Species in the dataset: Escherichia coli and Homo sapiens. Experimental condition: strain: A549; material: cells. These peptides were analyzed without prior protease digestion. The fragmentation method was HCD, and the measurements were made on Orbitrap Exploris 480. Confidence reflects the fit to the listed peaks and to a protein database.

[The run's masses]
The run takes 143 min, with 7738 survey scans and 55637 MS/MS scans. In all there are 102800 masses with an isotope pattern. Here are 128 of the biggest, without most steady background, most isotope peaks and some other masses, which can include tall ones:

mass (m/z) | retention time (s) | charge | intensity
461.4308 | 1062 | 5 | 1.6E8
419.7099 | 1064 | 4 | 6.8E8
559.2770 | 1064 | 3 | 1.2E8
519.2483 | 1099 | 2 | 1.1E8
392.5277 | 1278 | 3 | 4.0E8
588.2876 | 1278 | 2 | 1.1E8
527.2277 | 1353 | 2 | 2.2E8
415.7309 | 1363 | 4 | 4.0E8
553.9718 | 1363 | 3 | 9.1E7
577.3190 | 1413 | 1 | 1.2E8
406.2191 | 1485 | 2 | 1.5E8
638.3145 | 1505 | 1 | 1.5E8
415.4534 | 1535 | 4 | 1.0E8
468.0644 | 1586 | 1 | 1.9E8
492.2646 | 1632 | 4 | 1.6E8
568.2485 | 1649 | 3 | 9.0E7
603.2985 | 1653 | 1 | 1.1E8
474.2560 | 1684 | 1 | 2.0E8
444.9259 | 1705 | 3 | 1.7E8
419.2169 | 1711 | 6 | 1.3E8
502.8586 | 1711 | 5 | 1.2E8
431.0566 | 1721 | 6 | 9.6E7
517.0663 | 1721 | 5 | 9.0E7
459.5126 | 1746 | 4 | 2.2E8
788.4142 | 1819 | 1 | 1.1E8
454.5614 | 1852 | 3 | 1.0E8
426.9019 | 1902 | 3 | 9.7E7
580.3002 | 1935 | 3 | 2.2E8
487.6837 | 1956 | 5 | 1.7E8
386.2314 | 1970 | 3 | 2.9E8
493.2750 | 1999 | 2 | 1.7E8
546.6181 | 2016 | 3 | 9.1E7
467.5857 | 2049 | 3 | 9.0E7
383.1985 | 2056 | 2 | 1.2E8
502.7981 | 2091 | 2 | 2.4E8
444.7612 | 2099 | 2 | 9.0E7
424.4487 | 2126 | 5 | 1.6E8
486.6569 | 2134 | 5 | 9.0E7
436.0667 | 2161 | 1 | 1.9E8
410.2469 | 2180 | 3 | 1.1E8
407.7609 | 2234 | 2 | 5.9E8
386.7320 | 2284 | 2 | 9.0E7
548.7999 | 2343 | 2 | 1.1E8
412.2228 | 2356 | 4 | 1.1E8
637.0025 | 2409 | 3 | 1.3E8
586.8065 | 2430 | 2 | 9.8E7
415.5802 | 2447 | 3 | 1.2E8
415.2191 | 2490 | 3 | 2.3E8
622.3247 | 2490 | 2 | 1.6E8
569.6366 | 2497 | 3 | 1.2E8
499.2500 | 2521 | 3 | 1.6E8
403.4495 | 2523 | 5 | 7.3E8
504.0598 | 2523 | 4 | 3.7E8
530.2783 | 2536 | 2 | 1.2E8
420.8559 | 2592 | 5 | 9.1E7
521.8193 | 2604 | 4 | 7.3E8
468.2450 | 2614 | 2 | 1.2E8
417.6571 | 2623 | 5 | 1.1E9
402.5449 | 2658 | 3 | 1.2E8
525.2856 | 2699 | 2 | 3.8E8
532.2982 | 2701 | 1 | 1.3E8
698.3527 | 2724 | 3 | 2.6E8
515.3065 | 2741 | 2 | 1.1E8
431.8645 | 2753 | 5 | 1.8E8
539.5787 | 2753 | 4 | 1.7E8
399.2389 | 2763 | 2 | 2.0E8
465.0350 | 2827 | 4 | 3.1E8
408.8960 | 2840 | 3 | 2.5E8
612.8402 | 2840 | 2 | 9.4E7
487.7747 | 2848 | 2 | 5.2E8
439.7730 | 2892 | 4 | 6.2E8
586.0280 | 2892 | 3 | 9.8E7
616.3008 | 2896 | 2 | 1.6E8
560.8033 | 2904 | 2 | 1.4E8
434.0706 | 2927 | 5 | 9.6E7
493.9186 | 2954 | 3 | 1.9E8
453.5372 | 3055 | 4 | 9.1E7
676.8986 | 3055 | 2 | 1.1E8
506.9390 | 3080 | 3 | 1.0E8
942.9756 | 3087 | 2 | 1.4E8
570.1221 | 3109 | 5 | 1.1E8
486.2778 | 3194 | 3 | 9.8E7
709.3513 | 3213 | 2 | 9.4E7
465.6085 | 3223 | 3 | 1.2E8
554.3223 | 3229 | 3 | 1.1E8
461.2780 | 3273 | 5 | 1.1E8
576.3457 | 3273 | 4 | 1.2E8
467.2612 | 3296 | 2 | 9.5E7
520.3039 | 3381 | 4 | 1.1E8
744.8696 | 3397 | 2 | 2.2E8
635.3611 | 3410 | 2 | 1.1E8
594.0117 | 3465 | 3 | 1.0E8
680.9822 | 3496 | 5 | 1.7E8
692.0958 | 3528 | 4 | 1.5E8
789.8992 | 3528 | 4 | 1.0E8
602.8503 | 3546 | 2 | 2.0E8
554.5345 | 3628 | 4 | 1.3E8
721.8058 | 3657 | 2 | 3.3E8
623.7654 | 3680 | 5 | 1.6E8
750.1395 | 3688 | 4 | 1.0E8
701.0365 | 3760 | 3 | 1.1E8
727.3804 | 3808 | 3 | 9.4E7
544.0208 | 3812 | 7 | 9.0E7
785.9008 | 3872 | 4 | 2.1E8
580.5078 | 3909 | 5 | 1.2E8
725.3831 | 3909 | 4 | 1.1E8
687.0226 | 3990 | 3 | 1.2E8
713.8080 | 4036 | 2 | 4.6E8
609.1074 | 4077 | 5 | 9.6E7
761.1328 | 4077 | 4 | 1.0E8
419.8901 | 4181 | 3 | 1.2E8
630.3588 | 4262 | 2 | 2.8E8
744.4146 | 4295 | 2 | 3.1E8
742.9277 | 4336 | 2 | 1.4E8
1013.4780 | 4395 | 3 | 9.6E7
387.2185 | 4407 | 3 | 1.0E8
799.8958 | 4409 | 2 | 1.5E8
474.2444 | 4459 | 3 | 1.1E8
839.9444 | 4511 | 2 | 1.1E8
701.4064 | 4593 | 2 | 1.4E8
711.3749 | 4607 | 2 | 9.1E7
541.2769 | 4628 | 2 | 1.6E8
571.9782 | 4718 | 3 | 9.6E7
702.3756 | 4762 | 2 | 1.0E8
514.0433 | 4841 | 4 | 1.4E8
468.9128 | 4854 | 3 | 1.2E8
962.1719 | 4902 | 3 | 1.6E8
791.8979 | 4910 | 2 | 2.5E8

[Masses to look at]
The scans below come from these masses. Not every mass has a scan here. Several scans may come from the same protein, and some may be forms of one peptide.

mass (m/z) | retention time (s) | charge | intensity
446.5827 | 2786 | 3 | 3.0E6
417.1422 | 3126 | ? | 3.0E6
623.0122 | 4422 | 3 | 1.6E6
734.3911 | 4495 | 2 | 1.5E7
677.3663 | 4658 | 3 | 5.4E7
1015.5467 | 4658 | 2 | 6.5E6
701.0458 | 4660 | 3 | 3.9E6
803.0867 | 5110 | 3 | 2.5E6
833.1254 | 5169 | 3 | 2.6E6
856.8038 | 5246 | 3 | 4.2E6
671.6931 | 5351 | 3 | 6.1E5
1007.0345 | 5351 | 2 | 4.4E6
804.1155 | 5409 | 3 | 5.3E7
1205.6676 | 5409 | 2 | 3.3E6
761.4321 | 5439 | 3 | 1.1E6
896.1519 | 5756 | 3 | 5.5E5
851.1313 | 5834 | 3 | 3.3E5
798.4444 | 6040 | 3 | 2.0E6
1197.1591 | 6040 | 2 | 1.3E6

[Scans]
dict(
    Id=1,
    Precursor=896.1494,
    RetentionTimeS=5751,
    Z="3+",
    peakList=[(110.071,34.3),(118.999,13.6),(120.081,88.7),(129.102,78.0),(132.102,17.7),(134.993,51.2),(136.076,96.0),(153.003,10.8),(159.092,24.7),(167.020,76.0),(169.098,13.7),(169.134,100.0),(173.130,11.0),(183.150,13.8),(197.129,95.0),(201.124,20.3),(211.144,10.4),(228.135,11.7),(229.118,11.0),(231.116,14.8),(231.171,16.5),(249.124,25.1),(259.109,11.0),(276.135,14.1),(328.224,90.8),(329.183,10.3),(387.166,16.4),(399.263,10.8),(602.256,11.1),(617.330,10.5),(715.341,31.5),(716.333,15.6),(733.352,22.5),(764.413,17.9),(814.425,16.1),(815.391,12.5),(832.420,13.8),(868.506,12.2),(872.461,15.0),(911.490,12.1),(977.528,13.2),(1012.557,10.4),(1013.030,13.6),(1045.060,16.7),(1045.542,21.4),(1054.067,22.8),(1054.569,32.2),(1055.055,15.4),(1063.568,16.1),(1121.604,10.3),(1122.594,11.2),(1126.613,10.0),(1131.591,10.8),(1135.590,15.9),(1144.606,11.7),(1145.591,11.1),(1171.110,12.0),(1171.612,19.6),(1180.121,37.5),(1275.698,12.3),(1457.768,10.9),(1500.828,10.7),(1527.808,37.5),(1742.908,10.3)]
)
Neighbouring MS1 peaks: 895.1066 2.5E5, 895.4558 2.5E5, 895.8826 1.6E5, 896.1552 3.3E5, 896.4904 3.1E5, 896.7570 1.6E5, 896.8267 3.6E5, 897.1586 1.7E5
Putative IDs:
#1 EFQTNLVPYPRIHFPLATYAPVI	90%
From: Tubulin alpha-1B chain (TUBA1B, P68363) (or a close relative)
Explained peaks: 110.071 is immonium H | 120.081 is immonium F | 132.102 is y_1 | 136.076 is immonium Y | 169.098 is int. AP | 169.134 is int. VP-CO | 183.150 is int. PL-CO | 197.129 is int. VP | 211.144 is int. PL | 228.135 is int. NL | 231.171 is y_2 | 249.124 is a_2 | 259.109 is b_2-H2O | 276.135 is int. FQ | 328.224 is y_3 | 329.183 is int. TNL | 387.166 is b_3-H2O | 399.263 is y_4 | 602.256 is b_5-H2O | 617.330 is int. PLATYA | 715.341 is b_6-H2O | 716.333 is b_6-NH3 | 733.352 is b_6 | 815.391 is b_7-NH3 | 832.420 is b_7 | 911.490 is b_15-H2O^2 | 1012.557 is b_17^2 | 1054.067 is b_18-H2O^2 | 1054.569 is b_18-NH3^2 | 1135.590 is b_19-H2O^2 | 1144.606 is b_19^2 | 1171.110 is b_20-H2O^2 | 1171.612 is b_20-NH3^2 | 1180.121 is b_20^2 | 1742.908 is b_14

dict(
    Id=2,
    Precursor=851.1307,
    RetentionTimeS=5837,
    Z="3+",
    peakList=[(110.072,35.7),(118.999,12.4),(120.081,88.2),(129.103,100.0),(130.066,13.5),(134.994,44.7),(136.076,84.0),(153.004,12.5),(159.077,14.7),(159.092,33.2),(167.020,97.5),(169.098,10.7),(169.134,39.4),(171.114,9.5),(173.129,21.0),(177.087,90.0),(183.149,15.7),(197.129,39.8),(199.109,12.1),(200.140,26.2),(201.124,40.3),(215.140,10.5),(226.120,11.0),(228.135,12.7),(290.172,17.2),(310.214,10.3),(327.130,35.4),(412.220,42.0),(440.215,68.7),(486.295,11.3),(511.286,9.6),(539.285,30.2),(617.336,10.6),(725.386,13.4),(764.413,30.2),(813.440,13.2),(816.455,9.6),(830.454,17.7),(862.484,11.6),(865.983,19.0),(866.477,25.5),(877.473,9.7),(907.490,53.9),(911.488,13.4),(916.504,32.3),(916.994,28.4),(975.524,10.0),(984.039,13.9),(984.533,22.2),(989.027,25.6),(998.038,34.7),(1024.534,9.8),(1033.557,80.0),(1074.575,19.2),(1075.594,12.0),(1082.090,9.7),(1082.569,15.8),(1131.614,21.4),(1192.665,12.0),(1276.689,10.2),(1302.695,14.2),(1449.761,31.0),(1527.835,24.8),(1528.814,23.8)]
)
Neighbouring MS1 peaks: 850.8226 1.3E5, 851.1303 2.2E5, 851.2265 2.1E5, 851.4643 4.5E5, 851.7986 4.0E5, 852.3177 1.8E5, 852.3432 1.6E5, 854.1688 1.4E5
Putative IDs:
#1 [Gln->pyro-Glu]-QTNLVPYPRIHFPLATYAPVISA	99%
From: Tubulin alpha-1B chain (TUBA1B, P68363) (or a close relative)
Explained peaks: 110.072 is immonium H | 120.081 is immonium F | 136.076 is immonium Y | 159.077 is y_2-H2O | 169.098 is int. AP | 169.134 is int. VP-CO | 173.129 is int. IS-CO | 177.087 is y_2 | 197.129 is int. VP | 200.140 is int. NL-CO | 201.124 is int. IS | 228.135 is int. NL | 290.172 is y_3 | 310.214 is int. LVP | 327.130 is b_3 | 412.220 is a_4 | 440.215 is b_4 | 486.295 is y_5 | 511.286 is a_5 | 539.285 is b_5 | 617.336 is int. PLATYA | 725.386 is b_12^2 | 830.454 is b_14^2 | 865.983 is b_15^2 | 866.477 is b_15^2 iso1 | 907.490 is b_16-H2O^2 | 916.504 is b_16^2 | 989.027 is b_17-H2O^2 | 998.038 is b_17^2 | 1024.534 is b_18-H2O^2 | 1033.557 is b_18^2 | 1082.090 is b_19^2 | 1131.614 is b_20^2 | 1302.695 is b_11 | 1449.761 is b_12 | 1528.814 is b_13-H2O

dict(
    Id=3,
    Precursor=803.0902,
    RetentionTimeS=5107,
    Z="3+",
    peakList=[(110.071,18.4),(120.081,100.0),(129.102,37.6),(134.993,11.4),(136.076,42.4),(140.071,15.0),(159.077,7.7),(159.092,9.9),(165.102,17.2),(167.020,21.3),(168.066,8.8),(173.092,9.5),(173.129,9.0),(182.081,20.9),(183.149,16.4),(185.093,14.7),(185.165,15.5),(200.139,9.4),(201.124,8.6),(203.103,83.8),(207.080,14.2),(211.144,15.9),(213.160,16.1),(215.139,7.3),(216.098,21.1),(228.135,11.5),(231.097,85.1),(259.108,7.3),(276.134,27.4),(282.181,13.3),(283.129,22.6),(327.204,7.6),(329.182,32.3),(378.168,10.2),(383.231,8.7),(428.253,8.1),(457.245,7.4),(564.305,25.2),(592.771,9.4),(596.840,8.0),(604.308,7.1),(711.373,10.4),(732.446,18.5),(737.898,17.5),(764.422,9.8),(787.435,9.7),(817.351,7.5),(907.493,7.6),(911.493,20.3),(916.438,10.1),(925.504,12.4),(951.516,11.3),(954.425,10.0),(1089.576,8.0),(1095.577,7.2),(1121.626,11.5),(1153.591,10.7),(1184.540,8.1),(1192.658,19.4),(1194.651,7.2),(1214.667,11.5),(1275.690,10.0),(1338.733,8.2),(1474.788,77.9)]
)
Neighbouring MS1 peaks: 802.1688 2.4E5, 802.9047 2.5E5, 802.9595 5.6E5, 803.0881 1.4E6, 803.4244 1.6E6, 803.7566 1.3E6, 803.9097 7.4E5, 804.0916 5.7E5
Putative IDs:
#1 TEFQTNLVPYPRIHFPLATY	99%
From: Tubulin alpha-1B chain (TUBA1B, P68363) (or a close relative)
Explained peaks: 110.071 is immonium H | 120.081 is immonium F | 136.076 is immonium Y | 173.092 is int. AT | 182.081 is y_1 | 183.149 is int. PL-CO | 185.165 is int. LV-CO | 200.139 is int. NL-CO | 203.103 is a_2 | 211.144 is int. PL | 213.160 is int. LV | 216.098 is int. TN | 228.135 is int. NL | 231.097 is b_2 | 276.134 is int. FQ | 282.181 is int. PLA | 283.129 is y_2 | 327.204 is int. NLV | 329.182 is int. TNL | 378.168 is b_3 | 383.231 is int. PLAT | 428.253 is int. TNLV | 457.245 is int. VPYP | 564.305 is y_5 | 711.373 is y_6 | 737.898 is y_12^2 | 764.422 is int. PYPRIH | 787.435 is y_13^2 | 916.438 is b_8-NH3 | 951.516 is y_16^2 | 1214.667 is y_10 | 1474.788 is y_12

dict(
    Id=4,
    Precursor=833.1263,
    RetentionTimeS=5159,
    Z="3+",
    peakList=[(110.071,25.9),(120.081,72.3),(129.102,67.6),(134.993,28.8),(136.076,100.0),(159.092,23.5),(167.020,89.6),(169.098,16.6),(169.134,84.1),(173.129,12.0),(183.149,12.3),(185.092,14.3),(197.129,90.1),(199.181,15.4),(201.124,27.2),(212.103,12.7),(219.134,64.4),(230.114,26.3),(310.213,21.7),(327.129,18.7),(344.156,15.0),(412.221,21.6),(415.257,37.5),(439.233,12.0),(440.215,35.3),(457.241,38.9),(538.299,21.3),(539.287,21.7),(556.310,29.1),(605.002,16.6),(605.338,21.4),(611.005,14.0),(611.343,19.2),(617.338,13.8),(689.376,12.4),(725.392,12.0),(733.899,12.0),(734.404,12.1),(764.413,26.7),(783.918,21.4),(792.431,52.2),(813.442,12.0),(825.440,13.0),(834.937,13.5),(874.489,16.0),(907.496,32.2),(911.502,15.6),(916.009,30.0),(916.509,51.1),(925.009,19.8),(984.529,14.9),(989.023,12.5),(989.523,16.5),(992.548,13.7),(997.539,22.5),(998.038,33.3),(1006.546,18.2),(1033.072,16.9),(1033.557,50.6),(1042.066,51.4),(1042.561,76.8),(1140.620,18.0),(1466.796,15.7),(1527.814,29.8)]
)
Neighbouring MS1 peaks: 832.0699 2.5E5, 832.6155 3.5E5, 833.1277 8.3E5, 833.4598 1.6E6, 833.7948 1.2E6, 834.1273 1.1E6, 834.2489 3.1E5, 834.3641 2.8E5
Putative IDs:
#1 QTNLVPYPRIHFPLATYAPVIS	90%
From: Tubulin alpha-1B chain (TUBA1B, P68363) (or a close relative)
Explained peaks: 110.071 is immonium H | 120.081 is immonium F | 136.076 is immonium Y | 169.098 is int. AP | 169.134 is int. VP-CO | 197.129 is int. VP | 201.124 is y_2-H2O | 212.103 is b_2-H2O | 219.134 is y_2 | 230.114 is b_2 | 310.213 is int. LVP | 327.129 is b_3-NH3 | 344.156 is b_3 | 415.257 is y_4 | 439.233 is b_4-H2O | 440.215 is b_4-NH3 | 457.241 is b_4 | 538.299 is b_5-H2O | 539.287 is b_5-NH3 | 556.310 is b_5 | 725.392 is b_12-NH3^2 | 733.899 is b_12^2 | 734.404 is b_12^2 iso1 | 874.489 is b_15^2 | 916.009 is b_16-H2O^2 | 916.509 is y_9-H2O | 925.009 is b_16^2 | 997.539 is b_17-H2O^2 | 998.038 is b_17-NH3^2 | 1006.546 is b_17^2 | 1033.557 is b_18-NH3^2 | 1042.066 is b_18^2 | 1042.561 is b_18^2 iso1 | 1466.796 is b_12

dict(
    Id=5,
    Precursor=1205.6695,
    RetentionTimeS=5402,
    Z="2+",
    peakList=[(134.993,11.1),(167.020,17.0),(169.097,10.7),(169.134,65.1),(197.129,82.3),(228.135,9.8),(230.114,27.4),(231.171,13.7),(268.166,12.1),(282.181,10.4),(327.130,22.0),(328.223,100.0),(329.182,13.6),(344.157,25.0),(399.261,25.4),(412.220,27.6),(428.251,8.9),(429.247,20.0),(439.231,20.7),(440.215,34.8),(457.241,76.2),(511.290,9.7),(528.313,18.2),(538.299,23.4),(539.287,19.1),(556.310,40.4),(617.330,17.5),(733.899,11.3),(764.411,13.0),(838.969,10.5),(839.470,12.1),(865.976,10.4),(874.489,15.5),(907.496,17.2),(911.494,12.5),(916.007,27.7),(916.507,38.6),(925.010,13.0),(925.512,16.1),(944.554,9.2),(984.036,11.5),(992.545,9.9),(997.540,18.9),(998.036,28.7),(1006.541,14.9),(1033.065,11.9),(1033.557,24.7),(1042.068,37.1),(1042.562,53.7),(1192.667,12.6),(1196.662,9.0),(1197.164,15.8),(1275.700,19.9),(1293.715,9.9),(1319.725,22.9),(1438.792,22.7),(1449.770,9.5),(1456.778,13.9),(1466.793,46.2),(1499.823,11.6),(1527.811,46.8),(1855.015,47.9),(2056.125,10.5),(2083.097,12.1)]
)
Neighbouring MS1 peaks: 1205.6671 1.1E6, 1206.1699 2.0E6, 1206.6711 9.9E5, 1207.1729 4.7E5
Against scan 4, the neutral mass is about 87.03 Da lighter. The peaks in common include that scan's b_4, b_5, b_12, b_12^2, b_15^2, b_16^2, b_17^2 and b_18^2. Moved by the same mass: scan 4's y_4 to 328.223 (y_3 here).
Putative IDs:
#1 QTNLVPYPRIHFPLATYAPVI	99%
From: Tubulin alpha-1B chain (TUBA1B, P68363) (or a close relative)
Explained peaks: 169.097 is int. AP | 169.134 is int. VP-CO | 197.129 is int. VP | 228.135 is int. NL | 230.114 is b_2 | 231.171 is y_2 | 268.166 is int. APV | 282.181 is int. PLA | 327.130 is b_3-NH3 | 328.223 is y_3 | 329.182 is int. TNL | 344.157 is b_3 | 399.261 is y_4 | 428.251 is int. TNLV | 429.247 is a_4 | 439.231 is b_4-H2O | 440.215 is b_4-NH3 | 457.241 is b_4 | 528.313 is a_5 | 538.299 is b_5-H2O | 539.287 is b_5-NH3 | 556.310 is b_5 | 617.330 is int. PLATYA | 733.899 is b_12^2 | 838.969 is b_14^2 | 839.470 is b_14^2 iso1 | 865.976 is b_15-NH3^2 | 874.489 is b_15^2 | 916.007 is b_16-H2O^2 | 916.507 is b_16-H2O^2 iso1 | 925.010 is b_16^2 | 925.512 is b_16^2 iso1 | 944.554 is y_9 | 997.540 is b_17-H2O^2 | 998.036 is b_17-NH3^2 | 1006.541 is b_17^2 | 1033.065 is b_18-H2O^2 | 1033.557 is b_18-NH3^2 | 1042.068 is b_18^2 | 1042.562 is b_18^2 iso1 | 1196.662 is prec-H2O^2 | 1197.164 is prec-NH3^2 | 1319.725 is b_11 | 1438.792 is a_12 | 1449.770 is b_12-NH3 | 1466.793 is b_12 | 1855.015 is y_16 | 2083.097 is b_18

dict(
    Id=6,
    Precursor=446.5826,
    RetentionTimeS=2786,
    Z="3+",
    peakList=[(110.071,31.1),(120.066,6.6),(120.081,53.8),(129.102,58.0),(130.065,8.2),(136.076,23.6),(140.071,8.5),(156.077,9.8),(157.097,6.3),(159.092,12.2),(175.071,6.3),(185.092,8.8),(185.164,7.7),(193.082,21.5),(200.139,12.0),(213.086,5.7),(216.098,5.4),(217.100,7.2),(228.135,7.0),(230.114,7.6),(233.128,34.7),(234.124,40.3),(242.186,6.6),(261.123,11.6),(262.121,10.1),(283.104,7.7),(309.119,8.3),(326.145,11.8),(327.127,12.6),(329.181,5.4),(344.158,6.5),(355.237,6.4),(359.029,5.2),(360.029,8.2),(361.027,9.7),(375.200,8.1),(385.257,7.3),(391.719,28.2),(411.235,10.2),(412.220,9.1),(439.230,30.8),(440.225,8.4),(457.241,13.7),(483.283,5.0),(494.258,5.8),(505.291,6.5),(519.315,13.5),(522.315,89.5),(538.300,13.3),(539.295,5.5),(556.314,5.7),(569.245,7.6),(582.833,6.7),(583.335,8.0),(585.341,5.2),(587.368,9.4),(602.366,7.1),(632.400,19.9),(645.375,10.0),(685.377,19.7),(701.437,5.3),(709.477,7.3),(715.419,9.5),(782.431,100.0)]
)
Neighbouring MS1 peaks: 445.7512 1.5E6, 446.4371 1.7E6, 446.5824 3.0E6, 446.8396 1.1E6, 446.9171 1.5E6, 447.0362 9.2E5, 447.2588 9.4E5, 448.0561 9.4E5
Compared with scan 5, this peptide measures about 1072.60 Da lighter. The peaks in common include scan 5's b_2, b_3, b_4 and b_5. Shifted by that mass: that scan's y_16 to 782.431 (y_6 here).
Putative IDs:
#1 QTNLVPYPRIH	99%
From: Tubulin alpha-1B chain (TUBA1B, P68363) (or a close relative)
Explained peaks: 110.071 is immonium H | 136.076 is immonium Y | 156.077 is y_1 | 200.139 is int. NL-CO | 213.086 is b_2-NH3 | 216.098 is int. TN | 228.135 is int. NL | 230.114 is b_2 | 233.128 is int. PY-CO | 261.123 is int. PY | 326.145 is b_3-H2O | 327.127 is b_3-NH3 | 329.181 is int. TNL | 344.158 is b_3 | 391.719 is y_6^2 | 439.230 is b_4-H2O | 457.241 is b_4 | 505.291 is y_4-NH3 | 522.315 is y_4 | 538.300 is b_5-H2O | 556.314 is b_5 | 582.833 is b_10-H2O^2 | 583.335 is b_10-H2O^2 iso1 | 685.377 is y_5 | 782.431 is y_6

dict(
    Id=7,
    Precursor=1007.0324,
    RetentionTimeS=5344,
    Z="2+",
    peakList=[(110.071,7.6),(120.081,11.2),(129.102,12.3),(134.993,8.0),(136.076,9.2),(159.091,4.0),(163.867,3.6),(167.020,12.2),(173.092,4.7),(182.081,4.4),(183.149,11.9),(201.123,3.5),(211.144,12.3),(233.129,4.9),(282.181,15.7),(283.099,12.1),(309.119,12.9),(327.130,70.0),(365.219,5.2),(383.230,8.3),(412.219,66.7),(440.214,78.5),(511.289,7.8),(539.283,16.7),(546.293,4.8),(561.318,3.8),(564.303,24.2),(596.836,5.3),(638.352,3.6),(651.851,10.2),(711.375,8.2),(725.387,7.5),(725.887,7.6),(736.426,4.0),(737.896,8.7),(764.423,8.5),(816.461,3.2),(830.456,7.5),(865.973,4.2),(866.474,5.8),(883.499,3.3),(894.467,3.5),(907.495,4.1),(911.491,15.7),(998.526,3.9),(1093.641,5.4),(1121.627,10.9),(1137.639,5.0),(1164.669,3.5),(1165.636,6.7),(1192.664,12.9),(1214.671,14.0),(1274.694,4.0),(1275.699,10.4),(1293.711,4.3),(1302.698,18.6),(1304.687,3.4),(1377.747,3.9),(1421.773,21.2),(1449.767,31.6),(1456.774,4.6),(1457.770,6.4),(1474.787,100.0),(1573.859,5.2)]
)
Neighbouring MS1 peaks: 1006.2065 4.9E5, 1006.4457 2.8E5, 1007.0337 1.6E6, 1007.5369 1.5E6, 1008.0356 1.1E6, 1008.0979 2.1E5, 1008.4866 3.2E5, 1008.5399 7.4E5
Against scan 2, this peptide measures about 538.32 Da lighter. Shared peaks include scan 2's b_3, b_4, b_5, b_11, b_12, b_12^2, b_14^2 and b_15^2.
Putative IDs:
#1 [Gln->pyro-Glu]-QTNLVPYPRIHFPLATY	99%
From: Tubulin alpha-1B chain (TUBA1B, P68363) (or a close relative)
Explained peaks: 110.071 is immonium H | 120.081 is immonium F | 136.076 is immonium Y | 173.092 is int. AT | 182.081 is y_1 | 183.149 is int. PL-CO | 211.144 is int. PL | 282.181 is int. PLA | 309.119 is b_3-H2O | 327.130 is b_3 | 383.230 is int. PLAT | 412.219 is a_4 | 440.214 is b_4 | 511.289 is a_5 | 539.283 is b_5 | 546.293 is y_5-H2O | 564.303 is y_5 | 651.851 is b_11^2 | 711.375 is y_6 | 725.387 is b_12^2 | 725.887 is b_12^2 iso1 | 737.896 is y_12^2 | 764.423 is int. PYPRIH | 830.456 is b_14^2 | 865.973 is b_15^2 | 866.474 is b_15^2 iso1 | 907.495 is b_16-H2O^2 | 998.526 is prec-NH3^2 | 1137.639 is a_10 | 1165.636 is b_10 | 1214.671 is y_10 | 1274.694 is a_11 | 1302.698 is b_11 | 1421.773 is a_12 | 1449.767 is b_12 | 1456.774 is y_12-H2O | 1457.770 is y_12-NH3 | 1474.787 is y_12 | 1573.859 is y_13

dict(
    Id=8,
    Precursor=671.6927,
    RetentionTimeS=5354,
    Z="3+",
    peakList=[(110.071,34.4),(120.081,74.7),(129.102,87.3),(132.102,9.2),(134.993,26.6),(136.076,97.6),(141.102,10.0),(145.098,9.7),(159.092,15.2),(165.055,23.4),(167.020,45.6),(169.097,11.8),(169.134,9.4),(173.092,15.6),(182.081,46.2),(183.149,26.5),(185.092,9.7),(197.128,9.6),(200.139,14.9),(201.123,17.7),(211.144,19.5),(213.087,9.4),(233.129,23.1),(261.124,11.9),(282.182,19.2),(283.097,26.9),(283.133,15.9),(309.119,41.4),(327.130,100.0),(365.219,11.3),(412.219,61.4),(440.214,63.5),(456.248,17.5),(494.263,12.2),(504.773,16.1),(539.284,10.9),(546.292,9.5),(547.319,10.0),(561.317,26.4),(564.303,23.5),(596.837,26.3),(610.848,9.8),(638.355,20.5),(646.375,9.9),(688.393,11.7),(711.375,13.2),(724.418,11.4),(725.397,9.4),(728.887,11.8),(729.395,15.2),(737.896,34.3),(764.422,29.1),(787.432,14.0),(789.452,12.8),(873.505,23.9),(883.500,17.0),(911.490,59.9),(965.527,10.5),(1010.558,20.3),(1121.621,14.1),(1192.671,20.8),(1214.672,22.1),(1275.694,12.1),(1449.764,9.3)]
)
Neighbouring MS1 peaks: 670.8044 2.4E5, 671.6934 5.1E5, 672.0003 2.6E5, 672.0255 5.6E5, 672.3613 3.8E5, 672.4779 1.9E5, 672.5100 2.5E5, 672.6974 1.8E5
The same neutral mass as scan 7, in a different charge state and at about the same time. The peaks in common include scan 7's b_4, b_5, b_12, y_1, y_5, y_6, y_10 and y_12^2.
Putative IDs:
#1 [Gln->pyro-Glu]-QTNLVPYPRIHFPLATY	99%
From: Tubulin alpha-1B chain (TUBA1B, P68363) (or a close relative)
Explained peaks: 110.071 is immonium H | 120.081 is immonium F | 136.076 is immonium Y | 145.098 is int. AT-CO | 169.134 is int. VP-CO | 173.092 is int. AT | 182.081 is y_1 | 183.149 is int. PL-CO | 185.092 is a_2 | 197.128 is int. VP | 211.144 is int. PL | 213.087 is b_2 | 233.129 is int. PY-CO | 261.124 is int. PY | 282.182 is int. PLA | 309.119 is b_3-H2O | 327.130 is b_3 | 412.219 is a_4 | 440.214 is b_4 | 539.284 is b_5 | 546.292 is y_5-H2O | 564.303 is y_5 | 711.375 is y_6 | 728.887 is y_12-H2O^2 | 737.896 is y_12^2 | 764.422 is int. PYPRIH | 787.432 is y_13^2 | 1214.672 is y_10 | 1449.764 is b_12

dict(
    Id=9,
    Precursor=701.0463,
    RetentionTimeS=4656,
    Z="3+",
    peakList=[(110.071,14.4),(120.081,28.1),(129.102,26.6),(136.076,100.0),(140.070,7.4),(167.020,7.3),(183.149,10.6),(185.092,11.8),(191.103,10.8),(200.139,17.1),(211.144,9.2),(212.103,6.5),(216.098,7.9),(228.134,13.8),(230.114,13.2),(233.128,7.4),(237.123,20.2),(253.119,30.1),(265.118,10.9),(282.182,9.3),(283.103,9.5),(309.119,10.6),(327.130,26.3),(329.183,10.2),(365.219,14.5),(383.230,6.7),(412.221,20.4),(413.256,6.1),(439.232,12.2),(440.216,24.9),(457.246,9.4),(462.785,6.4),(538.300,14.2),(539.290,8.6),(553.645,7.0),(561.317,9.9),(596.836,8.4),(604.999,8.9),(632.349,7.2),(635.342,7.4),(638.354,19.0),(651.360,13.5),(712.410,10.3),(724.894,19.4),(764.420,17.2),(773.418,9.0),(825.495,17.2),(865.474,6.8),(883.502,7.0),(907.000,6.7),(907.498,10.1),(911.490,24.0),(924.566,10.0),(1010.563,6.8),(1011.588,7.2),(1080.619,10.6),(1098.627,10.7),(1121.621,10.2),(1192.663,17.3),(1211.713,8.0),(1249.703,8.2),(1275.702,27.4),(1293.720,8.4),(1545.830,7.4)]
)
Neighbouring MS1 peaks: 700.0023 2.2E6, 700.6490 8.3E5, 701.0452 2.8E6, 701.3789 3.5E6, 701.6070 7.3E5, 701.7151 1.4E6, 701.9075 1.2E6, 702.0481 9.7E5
Compared with scan 5, this peptide measures about 309.21 Da lighter. Shared peaks include that scan's b_2 and b_4. Moved by the same mass: scan 5's y_9 to 635.342 (y_6 here), y_16 to 1545.830 (y_13 here).
Putative IDs:
#1 QTNLVPYPRIHFPLATYA	90%
From: Tubulin alpha-1B chain (TUBA1B, P68363) (or a close relative)
Explained peaks: 110.071 is immonium H | 120.081 is immonium F | 136.076 is immonium Y | 183.149 is int. PL-CO | 200.139 is int. NL-CO | 211.144 is int. PL | 212.103 is b_2-H2O | 216.098 is int. TN | 228.134 is int. NL | 230.114 is b_2 | 237.123 is int. TY-CO | 253.119 is y_2 | 265.118 is int. TY | 282.182 is int. PLA | 327.130 is b_3-NH3 | 329.183 is int. TNL | 383.230 is int. PLAT | 439.232 is b_4-H2O | 440.216 is b_4-NH3 | 457.246 is b_4 | 538.300 is b_5-H2O | 539.290 is b_5-NH3 | 635.342 is y_6 | 651.360 is b_11-H2O^2 | 724.894 is y_12^2 | 764.420 is y_13-H2O^2 | 773.418 is y_13^2 | 865.474 is b_15-H2O^2 | 1545.830 is y_13

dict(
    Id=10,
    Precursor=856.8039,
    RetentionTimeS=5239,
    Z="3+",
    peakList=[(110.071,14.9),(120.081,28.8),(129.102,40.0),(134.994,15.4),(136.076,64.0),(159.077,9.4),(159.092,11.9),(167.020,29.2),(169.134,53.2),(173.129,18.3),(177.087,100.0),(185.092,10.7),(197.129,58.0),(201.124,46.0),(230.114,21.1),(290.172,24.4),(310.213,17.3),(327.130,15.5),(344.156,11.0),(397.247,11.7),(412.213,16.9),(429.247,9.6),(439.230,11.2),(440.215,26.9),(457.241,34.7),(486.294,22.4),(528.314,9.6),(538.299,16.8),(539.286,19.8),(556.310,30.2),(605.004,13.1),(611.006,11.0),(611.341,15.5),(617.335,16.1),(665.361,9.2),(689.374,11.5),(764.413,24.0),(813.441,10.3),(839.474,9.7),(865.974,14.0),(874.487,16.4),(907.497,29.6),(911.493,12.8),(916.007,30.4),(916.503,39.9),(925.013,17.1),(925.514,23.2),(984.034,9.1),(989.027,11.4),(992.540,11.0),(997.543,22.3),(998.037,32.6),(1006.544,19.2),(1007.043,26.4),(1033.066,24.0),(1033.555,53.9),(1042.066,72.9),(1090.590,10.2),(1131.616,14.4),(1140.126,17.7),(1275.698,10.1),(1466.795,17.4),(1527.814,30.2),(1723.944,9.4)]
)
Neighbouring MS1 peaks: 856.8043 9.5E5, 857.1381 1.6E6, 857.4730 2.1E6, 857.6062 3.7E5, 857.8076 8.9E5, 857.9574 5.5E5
Compared with scan 2, the neutral mass is about 17.02 Da heavier. Shared peaks include scan 2's y_2, y_3 and y_5. Moved by the same mass, divided by the ion's charge: scan 2's b_3 to 344.156, b_4 to 457.241, b_5 to 556.310, b_12 to 1466.795, b_15^2 to 874.487.
Putative IDs:
#1 QTNLVPYPRIHFPLATYAPVISA	99%
From: Tubulin alpha-1B chain (TUBA1B, P68363) (or a close relative)
Explained peaks: 110.071 is immonium H | 120.081 is immonium F | 136.076 is immonium Y | 159.077 is y_2-H2O | 169.134 is int. VP-CO | 173.129 is int. IS-CO | 177.087 is y_2 | 197.129 is int. VP | 201.124 is int. IS | 230.114 is b_2 | 290.172 is y_3 | 310.213 is int. LVP | 327.130 is b_3-NH3 | 344.156 is b_3 | 397.247 is int. PVIS | 429.247 is a_4 | 439.230 is b_4-H2O | 440.215 is b_4-NH3 | 457.241 is b_4 | 486.294 is y_5 | 528.314 is a_5 | 538.299 is b_5-H2O | 539.286 is b_5-NH3 | 556.310 is b_5 | 617.335 is int. PLATYA | 865.974 is b_15-NH3^2 | 874.487 is b_15^2 | 916.007 is b_16-H2O^2 | 916.503 is b_16-NH3^2 | 925.013 is b_16^2 | 925.514 is b_16^2 iso1 | 997.543 is b_17-H2O^2 | 998.037 is b_17-NH3^2 | 1006.544 is b_17^2 | 1007.043 is b_17^2 iso1 | 1033.555 is b_18-NH3^2 | 1042.066 is b_18^2 | 1090.590 is b_19^2 | 1131.616 is b_20-NH3^2 | 1140.126 is b_20^2 | 1466.795 is b_12

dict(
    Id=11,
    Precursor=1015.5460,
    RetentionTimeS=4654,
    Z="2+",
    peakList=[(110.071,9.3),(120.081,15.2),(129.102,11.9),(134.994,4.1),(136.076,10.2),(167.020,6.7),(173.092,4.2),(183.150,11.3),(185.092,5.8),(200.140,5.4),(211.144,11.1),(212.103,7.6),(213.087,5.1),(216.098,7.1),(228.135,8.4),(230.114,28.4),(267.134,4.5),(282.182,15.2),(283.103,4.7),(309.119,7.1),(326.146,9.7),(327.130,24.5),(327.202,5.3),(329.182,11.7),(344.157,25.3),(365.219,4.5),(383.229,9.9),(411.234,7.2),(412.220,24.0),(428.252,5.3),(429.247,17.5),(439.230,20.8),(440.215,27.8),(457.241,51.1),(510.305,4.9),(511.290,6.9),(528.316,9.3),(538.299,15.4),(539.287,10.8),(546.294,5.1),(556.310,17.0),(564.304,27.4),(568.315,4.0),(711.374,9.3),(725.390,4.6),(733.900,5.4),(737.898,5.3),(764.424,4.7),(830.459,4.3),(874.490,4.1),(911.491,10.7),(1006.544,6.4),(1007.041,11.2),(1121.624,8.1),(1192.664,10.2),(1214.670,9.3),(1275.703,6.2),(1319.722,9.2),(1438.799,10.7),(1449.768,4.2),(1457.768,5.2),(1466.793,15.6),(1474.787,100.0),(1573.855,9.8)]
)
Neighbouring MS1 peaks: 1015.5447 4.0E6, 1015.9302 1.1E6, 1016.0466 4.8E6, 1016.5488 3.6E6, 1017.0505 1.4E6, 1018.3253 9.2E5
Relative to scan 8, this peptide measures about 17.02 Da heavier. Recurring here: scan 8's y_5, y_6, y_10 and y_12^2. Shifted by that mass: scan 8's b_2 to 230.114, b_3 to 344.157, b_4 to 457.241, b_5 to 556.310, b_12 to 1466.793.
Putative IDs:
#1 QTNLVPYPRIHFPLATY	99%
From: Tubulin alpha-1B chain (TUBA1B, P68363) (or a close relative)
Explained peaks: 110.071 is immonium H | 120.081 is immonium F | 136.076 is immonium Y | 173.092 is int. AT | 183.150 is int. PL-CO | 200.140 is int. NL-CO | 211.144 is int. PL | 212.103 is b_2-H2O | 213.087 is b_2-NH3 | 216.098 is int. TN | 228.135 is int. NL | 230.114 is b_2 | 282.182 is int. PLA | 326.146 is b_3-H2O | 327.130 is b_3-NH3 | 327.202 is int. NLV | 329.182 is int. TNL | 344.157 is b_3 | 383.229 is int. PLAT | 428.252 is int. TNLV | 429.247 is a_4 | 439.230 is b_4-H2O | 440.215 is b_4-NH3 | 457.241 is b_4 | 528.316 is a_5 | 538.299 is b_5-H2O | 539.287 is b_5-NH3 | 546.294 is y_5-H2O | 556.310 is b_5 | 564.304 is y_5 | 711.374 is y_6 | 725.390 is b_12-NH3^2 | 733.900 is b_12^2 | 737.898 is y_12^2 | 764.424 is int. PYPRIH | 830.459 is b_14-NH3^2 | 874.490 is b_15^2 | 1006.544 is prec-H2O^2 | 1007.041 is prec-NH3^2 | 1214.670 is y_10 | 1319.722 is b_11 | 1438.799 is a_12 | 1449.768 is b_12-NH3 | 1457.768 is y_12-NH3 | 1466.793 is b_12 | 1474.787 is y_12 | 1573.855 is y_13

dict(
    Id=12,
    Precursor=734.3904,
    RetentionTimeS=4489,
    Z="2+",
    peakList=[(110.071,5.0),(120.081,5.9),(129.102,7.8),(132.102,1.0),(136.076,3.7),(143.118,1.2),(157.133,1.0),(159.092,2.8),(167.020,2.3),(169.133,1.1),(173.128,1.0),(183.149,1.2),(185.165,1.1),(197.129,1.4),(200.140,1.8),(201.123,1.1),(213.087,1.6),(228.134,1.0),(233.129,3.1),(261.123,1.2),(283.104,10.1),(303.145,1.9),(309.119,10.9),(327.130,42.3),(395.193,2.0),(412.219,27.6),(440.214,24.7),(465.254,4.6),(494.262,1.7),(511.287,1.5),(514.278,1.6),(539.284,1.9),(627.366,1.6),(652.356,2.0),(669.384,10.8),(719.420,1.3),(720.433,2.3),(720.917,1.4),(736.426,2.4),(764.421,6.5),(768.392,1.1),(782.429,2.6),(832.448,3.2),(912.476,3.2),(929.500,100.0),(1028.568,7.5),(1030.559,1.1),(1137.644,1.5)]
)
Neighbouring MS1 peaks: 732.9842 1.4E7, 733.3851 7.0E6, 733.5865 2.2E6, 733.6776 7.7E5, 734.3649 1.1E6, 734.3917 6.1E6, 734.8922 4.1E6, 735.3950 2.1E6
Relative to scan 7, the neutral mass is about 545.28 Da lighter. Recurring here: that scan's b_3, b_4 and b_5. Moved by the same mass, divided by the ion's charge: that scan's y_10 to 669.384 (y_5 here), y_12 to 929.500 (y_7 here), y_12^2 to 465.254 (y_7^2 here), y_13 to 1028.568 (y_8 here).
Putative IDs:
#1 [Gln->pyro-Glu]-QTNLVPYPRIHF	99%
From: Tubulin alpha-1B chain (TUBA1B, P68363) (or a close relative)
Explained peaks: 110.071 is immonium H | 120.081 is immonium F | 136.076 is immonium Y | 169.133 is int. VP-CO | 197.129 is int. VP | 200.140 is int. NL-CO | 213.087 is b_2 | 228.134 is int. NL | 233.129 is int. PY-CO | 261.123 is int. PY | 303.145 is y_2 | 309.119 is b_3-H2O | 327.130 is b_3 | 412.219 is a_4 | 440.214 is b_4 | 465.254 is y_7^2 | 511.287 is a_5 | 514.278 is int. PYPR | 539.284 is b_5 | 652.356 is y_5-NH3 | 669.384 is y_5 | 764.421 is int. PYPRIH | 832.448 is y_6 | 912.476 is y_7-NH3 | 929.500 is y_7 | 1028.568 is y_8

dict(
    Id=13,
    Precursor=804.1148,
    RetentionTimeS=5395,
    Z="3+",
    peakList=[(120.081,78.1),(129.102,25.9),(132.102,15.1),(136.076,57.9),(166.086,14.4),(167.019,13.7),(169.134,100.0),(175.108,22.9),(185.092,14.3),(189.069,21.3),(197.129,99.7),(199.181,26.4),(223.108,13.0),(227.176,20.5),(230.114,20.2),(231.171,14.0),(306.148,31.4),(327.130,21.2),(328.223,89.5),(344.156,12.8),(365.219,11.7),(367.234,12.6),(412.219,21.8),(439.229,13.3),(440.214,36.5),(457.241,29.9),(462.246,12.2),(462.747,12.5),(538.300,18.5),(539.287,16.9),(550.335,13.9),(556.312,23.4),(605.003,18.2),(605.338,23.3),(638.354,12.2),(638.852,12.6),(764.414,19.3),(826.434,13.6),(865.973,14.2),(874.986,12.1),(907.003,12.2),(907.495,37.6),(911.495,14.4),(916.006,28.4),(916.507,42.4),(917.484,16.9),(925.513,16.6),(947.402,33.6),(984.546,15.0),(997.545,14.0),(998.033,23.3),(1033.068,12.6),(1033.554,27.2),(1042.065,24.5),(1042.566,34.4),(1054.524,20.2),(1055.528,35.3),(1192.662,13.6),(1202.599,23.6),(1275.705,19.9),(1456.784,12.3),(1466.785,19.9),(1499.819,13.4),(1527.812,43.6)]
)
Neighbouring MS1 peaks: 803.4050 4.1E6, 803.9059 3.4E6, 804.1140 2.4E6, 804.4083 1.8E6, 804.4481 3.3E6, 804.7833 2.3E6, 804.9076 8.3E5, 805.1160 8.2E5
The same neutral mass as scan 5, at another charge and at about the same time. The peaks in common include that scan's b_2, b_3, b_4, b_5, b_12, b_18^2, y_2 and y_3.
Putative IDs:
#1 QTNLVPYPRIHFPLATYAPVI	90%
From: Tubulin alpha-1B chain (TUBA1B, P68363) (or a close relative)
Explained peaks: 120.081 is immonium F | 132.102 is y_1 | 136.076 is immonium Y | 169.134 is int. VP-CO | 197.129 is int. VP | 230.114 is b_2 | 231.171 is y_2 | 327.130 is b_3-NH3 | 328.223 is y_3 | 344.156 is b_3 | 439.229 is b_4-H2O | 440.214 is b_4-NH3 | 457.241 is b_4 | 538.300 is b_5-H2O | 539.287 is b_5-NH3 | 556.312 is b_5 | 865.973 is b_15-NH3^2 | 916.006 is b_16-H2O^2 | 916.507 is b_16-H2O^2 iso1 | 997.545 is b_17-H2O^2 | 998.033 is b_17-NH3^2 | 1033.554 is b_18-NH3^2 | 1042.065 is b_18^2 | 1042.566 is b_18^2 iso1 | 1466.785 is b_12

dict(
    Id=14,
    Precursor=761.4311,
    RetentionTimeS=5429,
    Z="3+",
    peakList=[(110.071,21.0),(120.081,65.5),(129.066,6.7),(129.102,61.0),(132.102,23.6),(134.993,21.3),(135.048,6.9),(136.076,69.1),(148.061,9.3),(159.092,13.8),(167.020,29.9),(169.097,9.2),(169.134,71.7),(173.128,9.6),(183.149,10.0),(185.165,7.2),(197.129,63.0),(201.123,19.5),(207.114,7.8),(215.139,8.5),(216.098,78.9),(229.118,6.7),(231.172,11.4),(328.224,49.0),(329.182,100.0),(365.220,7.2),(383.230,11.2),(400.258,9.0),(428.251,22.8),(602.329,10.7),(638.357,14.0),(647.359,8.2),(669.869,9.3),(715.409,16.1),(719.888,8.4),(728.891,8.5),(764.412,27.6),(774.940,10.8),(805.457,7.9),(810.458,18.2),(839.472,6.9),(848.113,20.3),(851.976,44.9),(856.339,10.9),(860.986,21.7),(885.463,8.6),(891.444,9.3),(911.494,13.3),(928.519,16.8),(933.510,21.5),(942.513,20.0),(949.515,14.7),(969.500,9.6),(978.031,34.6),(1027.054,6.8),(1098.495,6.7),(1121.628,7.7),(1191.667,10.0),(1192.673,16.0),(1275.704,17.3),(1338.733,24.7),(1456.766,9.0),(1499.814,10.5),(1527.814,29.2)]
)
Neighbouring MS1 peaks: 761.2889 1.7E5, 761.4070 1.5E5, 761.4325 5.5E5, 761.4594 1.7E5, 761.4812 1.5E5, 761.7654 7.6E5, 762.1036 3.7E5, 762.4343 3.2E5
Against scan 13, this peptide measures about 128.05 Da lighter. Recurring here: scan 13's y_1, y_2 and y_3. Shifted by that mass, divided by the ion's charge: scan 13's b_3 to 216.098 (b_2 here), b_4 to 329.182 (b_3 here), b_5 to 428.251 (b_4 here), b_12 to 1338.733 (b_11 here), b_18^2 to 978.031 (b_17^2 here).
Putative IDs:
#1 TNLVPYPRIHFPLATYAPVI	99%
From: Tubulin alpha-1B chain (TUBA1B, P68363) (or a close relative)
Explained peaks: 110.071 is immonium H | 120.081 is immonium F | 132.102 is y_1 | 136.076 is immonium Y | 169.097 is int. AP | 169.134 is int. VP-CO | 197.129 is int. VP | 216.098 is b_2 | 231.172 is y_2 | 328.224 is y_3 | 329.182 is b_3 | 383.230 is int. PLAT | 400.258 is a_4 | 428.251 is b_4 | 669.869 is b_11^2 | 774.940 is b_13^2 | 810.458 is b_14^2 | 851.976 is b_15-H2O^2 | 860.986 is b_15^2 | 933.510 is b_16-H2O^2 | 942.513 is b_16^2 | 978.031 is b_17^2 | 1191.667 is b_10 | 1338.733 is b_11

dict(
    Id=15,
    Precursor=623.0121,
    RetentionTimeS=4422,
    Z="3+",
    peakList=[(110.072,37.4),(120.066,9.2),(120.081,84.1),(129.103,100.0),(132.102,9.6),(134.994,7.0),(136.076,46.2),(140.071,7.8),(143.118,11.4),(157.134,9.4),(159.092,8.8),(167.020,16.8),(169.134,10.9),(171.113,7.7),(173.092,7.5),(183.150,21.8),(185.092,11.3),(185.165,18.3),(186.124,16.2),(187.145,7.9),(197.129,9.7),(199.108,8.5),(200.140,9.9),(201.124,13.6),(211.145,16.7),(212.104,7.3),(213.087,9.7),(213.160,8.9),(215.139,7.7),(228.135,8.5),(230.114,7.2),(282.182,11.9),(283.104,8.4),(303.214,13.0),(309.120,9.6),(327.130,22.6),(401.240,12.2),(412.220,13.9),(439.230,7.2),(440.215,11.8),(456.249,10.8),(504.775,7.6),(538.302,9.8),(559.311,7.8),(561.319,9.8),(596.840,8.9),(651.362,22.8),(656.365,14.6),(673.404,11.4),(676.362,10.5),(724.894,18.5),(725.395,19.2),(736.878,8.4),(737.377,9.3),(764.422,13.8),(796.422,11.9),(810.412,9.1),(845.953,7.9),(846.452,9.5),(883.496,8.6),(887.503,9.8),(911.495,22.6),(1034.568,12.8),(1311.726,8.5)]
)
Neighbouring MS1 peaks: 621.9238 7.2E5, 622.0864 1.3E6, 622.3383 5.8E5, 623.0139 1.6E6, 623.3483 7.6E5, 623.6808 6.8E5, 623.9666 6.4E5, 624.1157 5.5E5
Compared with scan 11, this peptide measures about 163.06 Da lighter. Recurring here: scan 11's b_2. Moved by the same mass, divided by the ion's charge: that scan's y_5 to 401.240 (y_4 here), y_12 to 1311.726 (y_11 here), y_12^2 to 656.365 (y_11^2 here).
Putative IDs:
#1 QTNLVPYPRIHFPLAT	90%
From: Tubulin alpha-1B chain (TUBA1B, P68363) (or a close relative)
Explained peaks: 110.072 is immonium H | 120.066 is y_1 | 120.081 is immonium F | 136.076 is immonium Y | 173.092 is y_2-H2O | 212.104 is b_2-H2O | 213.087 is b_2-NH3 | 230.114 is b_2 | 282.182 is int. PLA | 327.130 is b_3-NH3 | 401.240 is y_4 | 439.230 is b_4-H2O | 440.215 is b_4-NH3 | 538.302 is b_5-H2O | 651.362 is b_11-H2O^2 | 656.365 is y_11^2 | 724.894 is b_12-H2O^2 | 725.395 is b_12-H2O^2 iso1 | 764.422 is int. PYPRIH | 1311.726 is y_11

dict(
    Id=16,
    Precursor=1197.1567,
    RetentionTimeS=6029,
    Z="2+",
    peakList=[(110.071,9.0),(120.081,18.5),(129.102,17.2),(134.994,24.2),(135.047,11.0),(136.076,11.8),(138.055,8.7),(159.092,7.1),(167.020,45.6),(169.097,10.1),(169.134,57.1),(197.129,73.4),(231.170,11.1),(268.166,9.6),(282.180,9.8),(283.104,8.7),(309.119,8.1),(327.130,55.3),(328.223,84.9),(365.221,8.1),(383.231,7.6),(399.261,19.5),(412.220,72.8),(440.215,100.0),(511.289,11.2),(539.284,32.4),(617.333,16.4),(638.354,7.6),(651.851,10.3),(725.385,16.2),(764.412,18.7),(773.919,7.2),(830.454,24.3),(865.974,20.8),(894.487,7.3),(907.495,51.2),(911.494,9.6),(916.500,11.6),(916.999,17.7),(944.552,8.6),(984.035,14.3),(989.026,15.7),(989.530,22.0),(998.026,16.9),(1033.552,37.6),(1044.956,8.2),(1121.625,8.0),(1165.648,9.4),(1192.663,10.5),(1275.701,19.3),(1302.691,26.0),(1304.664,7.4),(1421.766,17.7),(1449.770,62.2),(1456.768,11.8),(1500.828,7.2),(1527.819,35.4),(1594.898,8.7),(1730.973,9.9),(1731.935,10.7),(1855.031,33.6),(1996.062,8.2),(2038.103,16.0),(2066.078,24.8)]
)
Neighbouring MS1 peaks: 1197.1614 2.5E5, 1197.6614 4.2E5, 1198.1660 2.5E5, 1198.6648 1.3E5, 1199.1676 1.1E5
Relative to scan 13, the neutral mass is about 17.02 Da lighter. Shared peaks include that scan's y_2 and y_3. Shifted by that mass, divided by the ion's charge: that scan's b_3 to 327.130, b_4 to 440.215, b_5 to 539.284, b_12 to 1449.770, b_18^2 to 1033.552.
Putative IDs:
#1 [Gln->pyro-Glu]-QTNLVPYPRIHFPLATYAPVI	99%
From: Tubulin alpha-1B chain (TUBA1B, P68363) (or a close relative)
Explained peaks: 110.071 is immonium H | 120.081 is immonium F | 136.076 is immonium Y | 169.097 is int. AP | 169.134 is int. VP-CO | 197.129 is int. VP | 231.170 is y_2 | 268.166 is int. APV | 282.180 is int. PLA | 309.119 is b_3-H2O | 327.130 is b_3 | 328.223 is y_3 | 383.231 is int. PLAT | 399.261 is y_4 | 412.220 is a_4 | 440.215 is b_4 | 511.289 is a_5 | 539.284 is b_5 | 617.333 is int. PLATYA | 651.851 is b_11^2 | 725.385 is b_12^2 | 773.919 is b_13^2 | 830.454 is b_14^2 | 865.974 is b_15^2 | 907.495 is b_16-H2O^2 | 916.500 is b_16^2 | 916.999 is b_16^2 iso1 | 944.552 is y_9 | 989.026 is b_17-H2O^2 | 989.530 is b_17-H2O^2 iso1 | 998.026 is b_17^2 | 1033.552 is b_18^2 | 1165.648 is b_10 | 1302.691 is b_11 | 1421.766 is a_12 | 1449.770 is b_12 | 1594.898 is y_14 | 1855.031 is y_16 | 2038.103 is a_18 | 2066.078 is b_18

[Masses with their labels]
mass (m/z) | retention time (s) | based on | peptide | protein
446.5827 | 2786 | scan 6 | QTNLVPYPRIH | TUBA1B (or a close relative)
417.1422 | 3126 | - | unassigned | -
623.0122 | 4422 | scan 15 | QTNLVPYPRIHFPLAT | TUBA1B (or a close relative)
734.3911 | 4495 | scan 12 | [Gln->pyro-Glu]-QTNLVPYPRIHF | TUBA1B (or a close relative)
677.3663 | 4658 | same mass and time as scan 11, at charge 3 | QTNLVPYPRIHFPLATY | TUBA1B (or a close relative)
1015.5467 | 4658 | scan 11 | QTNLVPYPRIHFPLATY | TUBA1B (or a close relative)
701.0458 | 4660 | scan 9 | QTNLVPYPRIHFPLATYA | TUBA1B (or a close relative)
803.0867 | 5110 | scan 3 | TEFQTNLVPYPRIHFPLATY | TUBA1B (or a close relative)
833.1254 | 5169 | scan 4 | QTNLVPYPRIHFPLATYAPVIS | TUBA1B (or a close relative)
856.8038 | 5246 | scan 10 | QTNLVPYPRIHFPLATYAPVISA | TUBA1B (or a close relative)
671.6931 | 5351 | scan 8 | [Gln->pyro-Glu]-QTNLVPYPRIHFPLATY | TUBA1B (or a close relative)
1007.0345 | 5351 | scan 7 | [Gln->pyro-Glu]-QTNLVPYPRIHFPLATY | TUBA1B (or a close relative)
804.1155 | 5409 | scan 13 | QTNLVPYPRIHFPLATYAPVI | TUBA1B (or a close relative)
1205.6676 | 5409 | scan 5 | QTNLVPYPRIHFPLATYAPVI | TUBA1B (or a close relative)
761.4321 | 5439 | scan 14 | TNLVPYPRIHFPLATYAPVI | TUBA1B (or a close relative)
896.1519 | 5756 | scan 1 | EFQTNLVPYPRIHFPLATYAPVI | TUBA1B (or a close relative)
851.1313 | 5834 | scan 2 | [Gln->pyro-Glu]-QTNLVPYPRIHFPLATYAPVISA | TUBA1B (or a close relative)
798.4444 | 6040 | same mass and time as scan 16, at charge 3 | [Gln->pyro-Glu]-QTNLVPYPRIHFPLATYAPVI | TUBA1B (or a close relative)
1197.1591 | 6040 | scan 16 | [Gln->pyro-Glu]-QTNLVPYPRIHFPLATYAPVI | TUBA1B (or a close relative)

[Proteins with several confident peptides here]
- Scans 1, 2, 3, 4, 5, 6, 7, 8, 9, 10, 11, 12, 13, 14, 15 and 16: 11 peptides of Tubulin alpha-1B chain (TUBA1B, P68363). These scans cover residues 253-278 of its 451 residues. Each could also come from a close relative.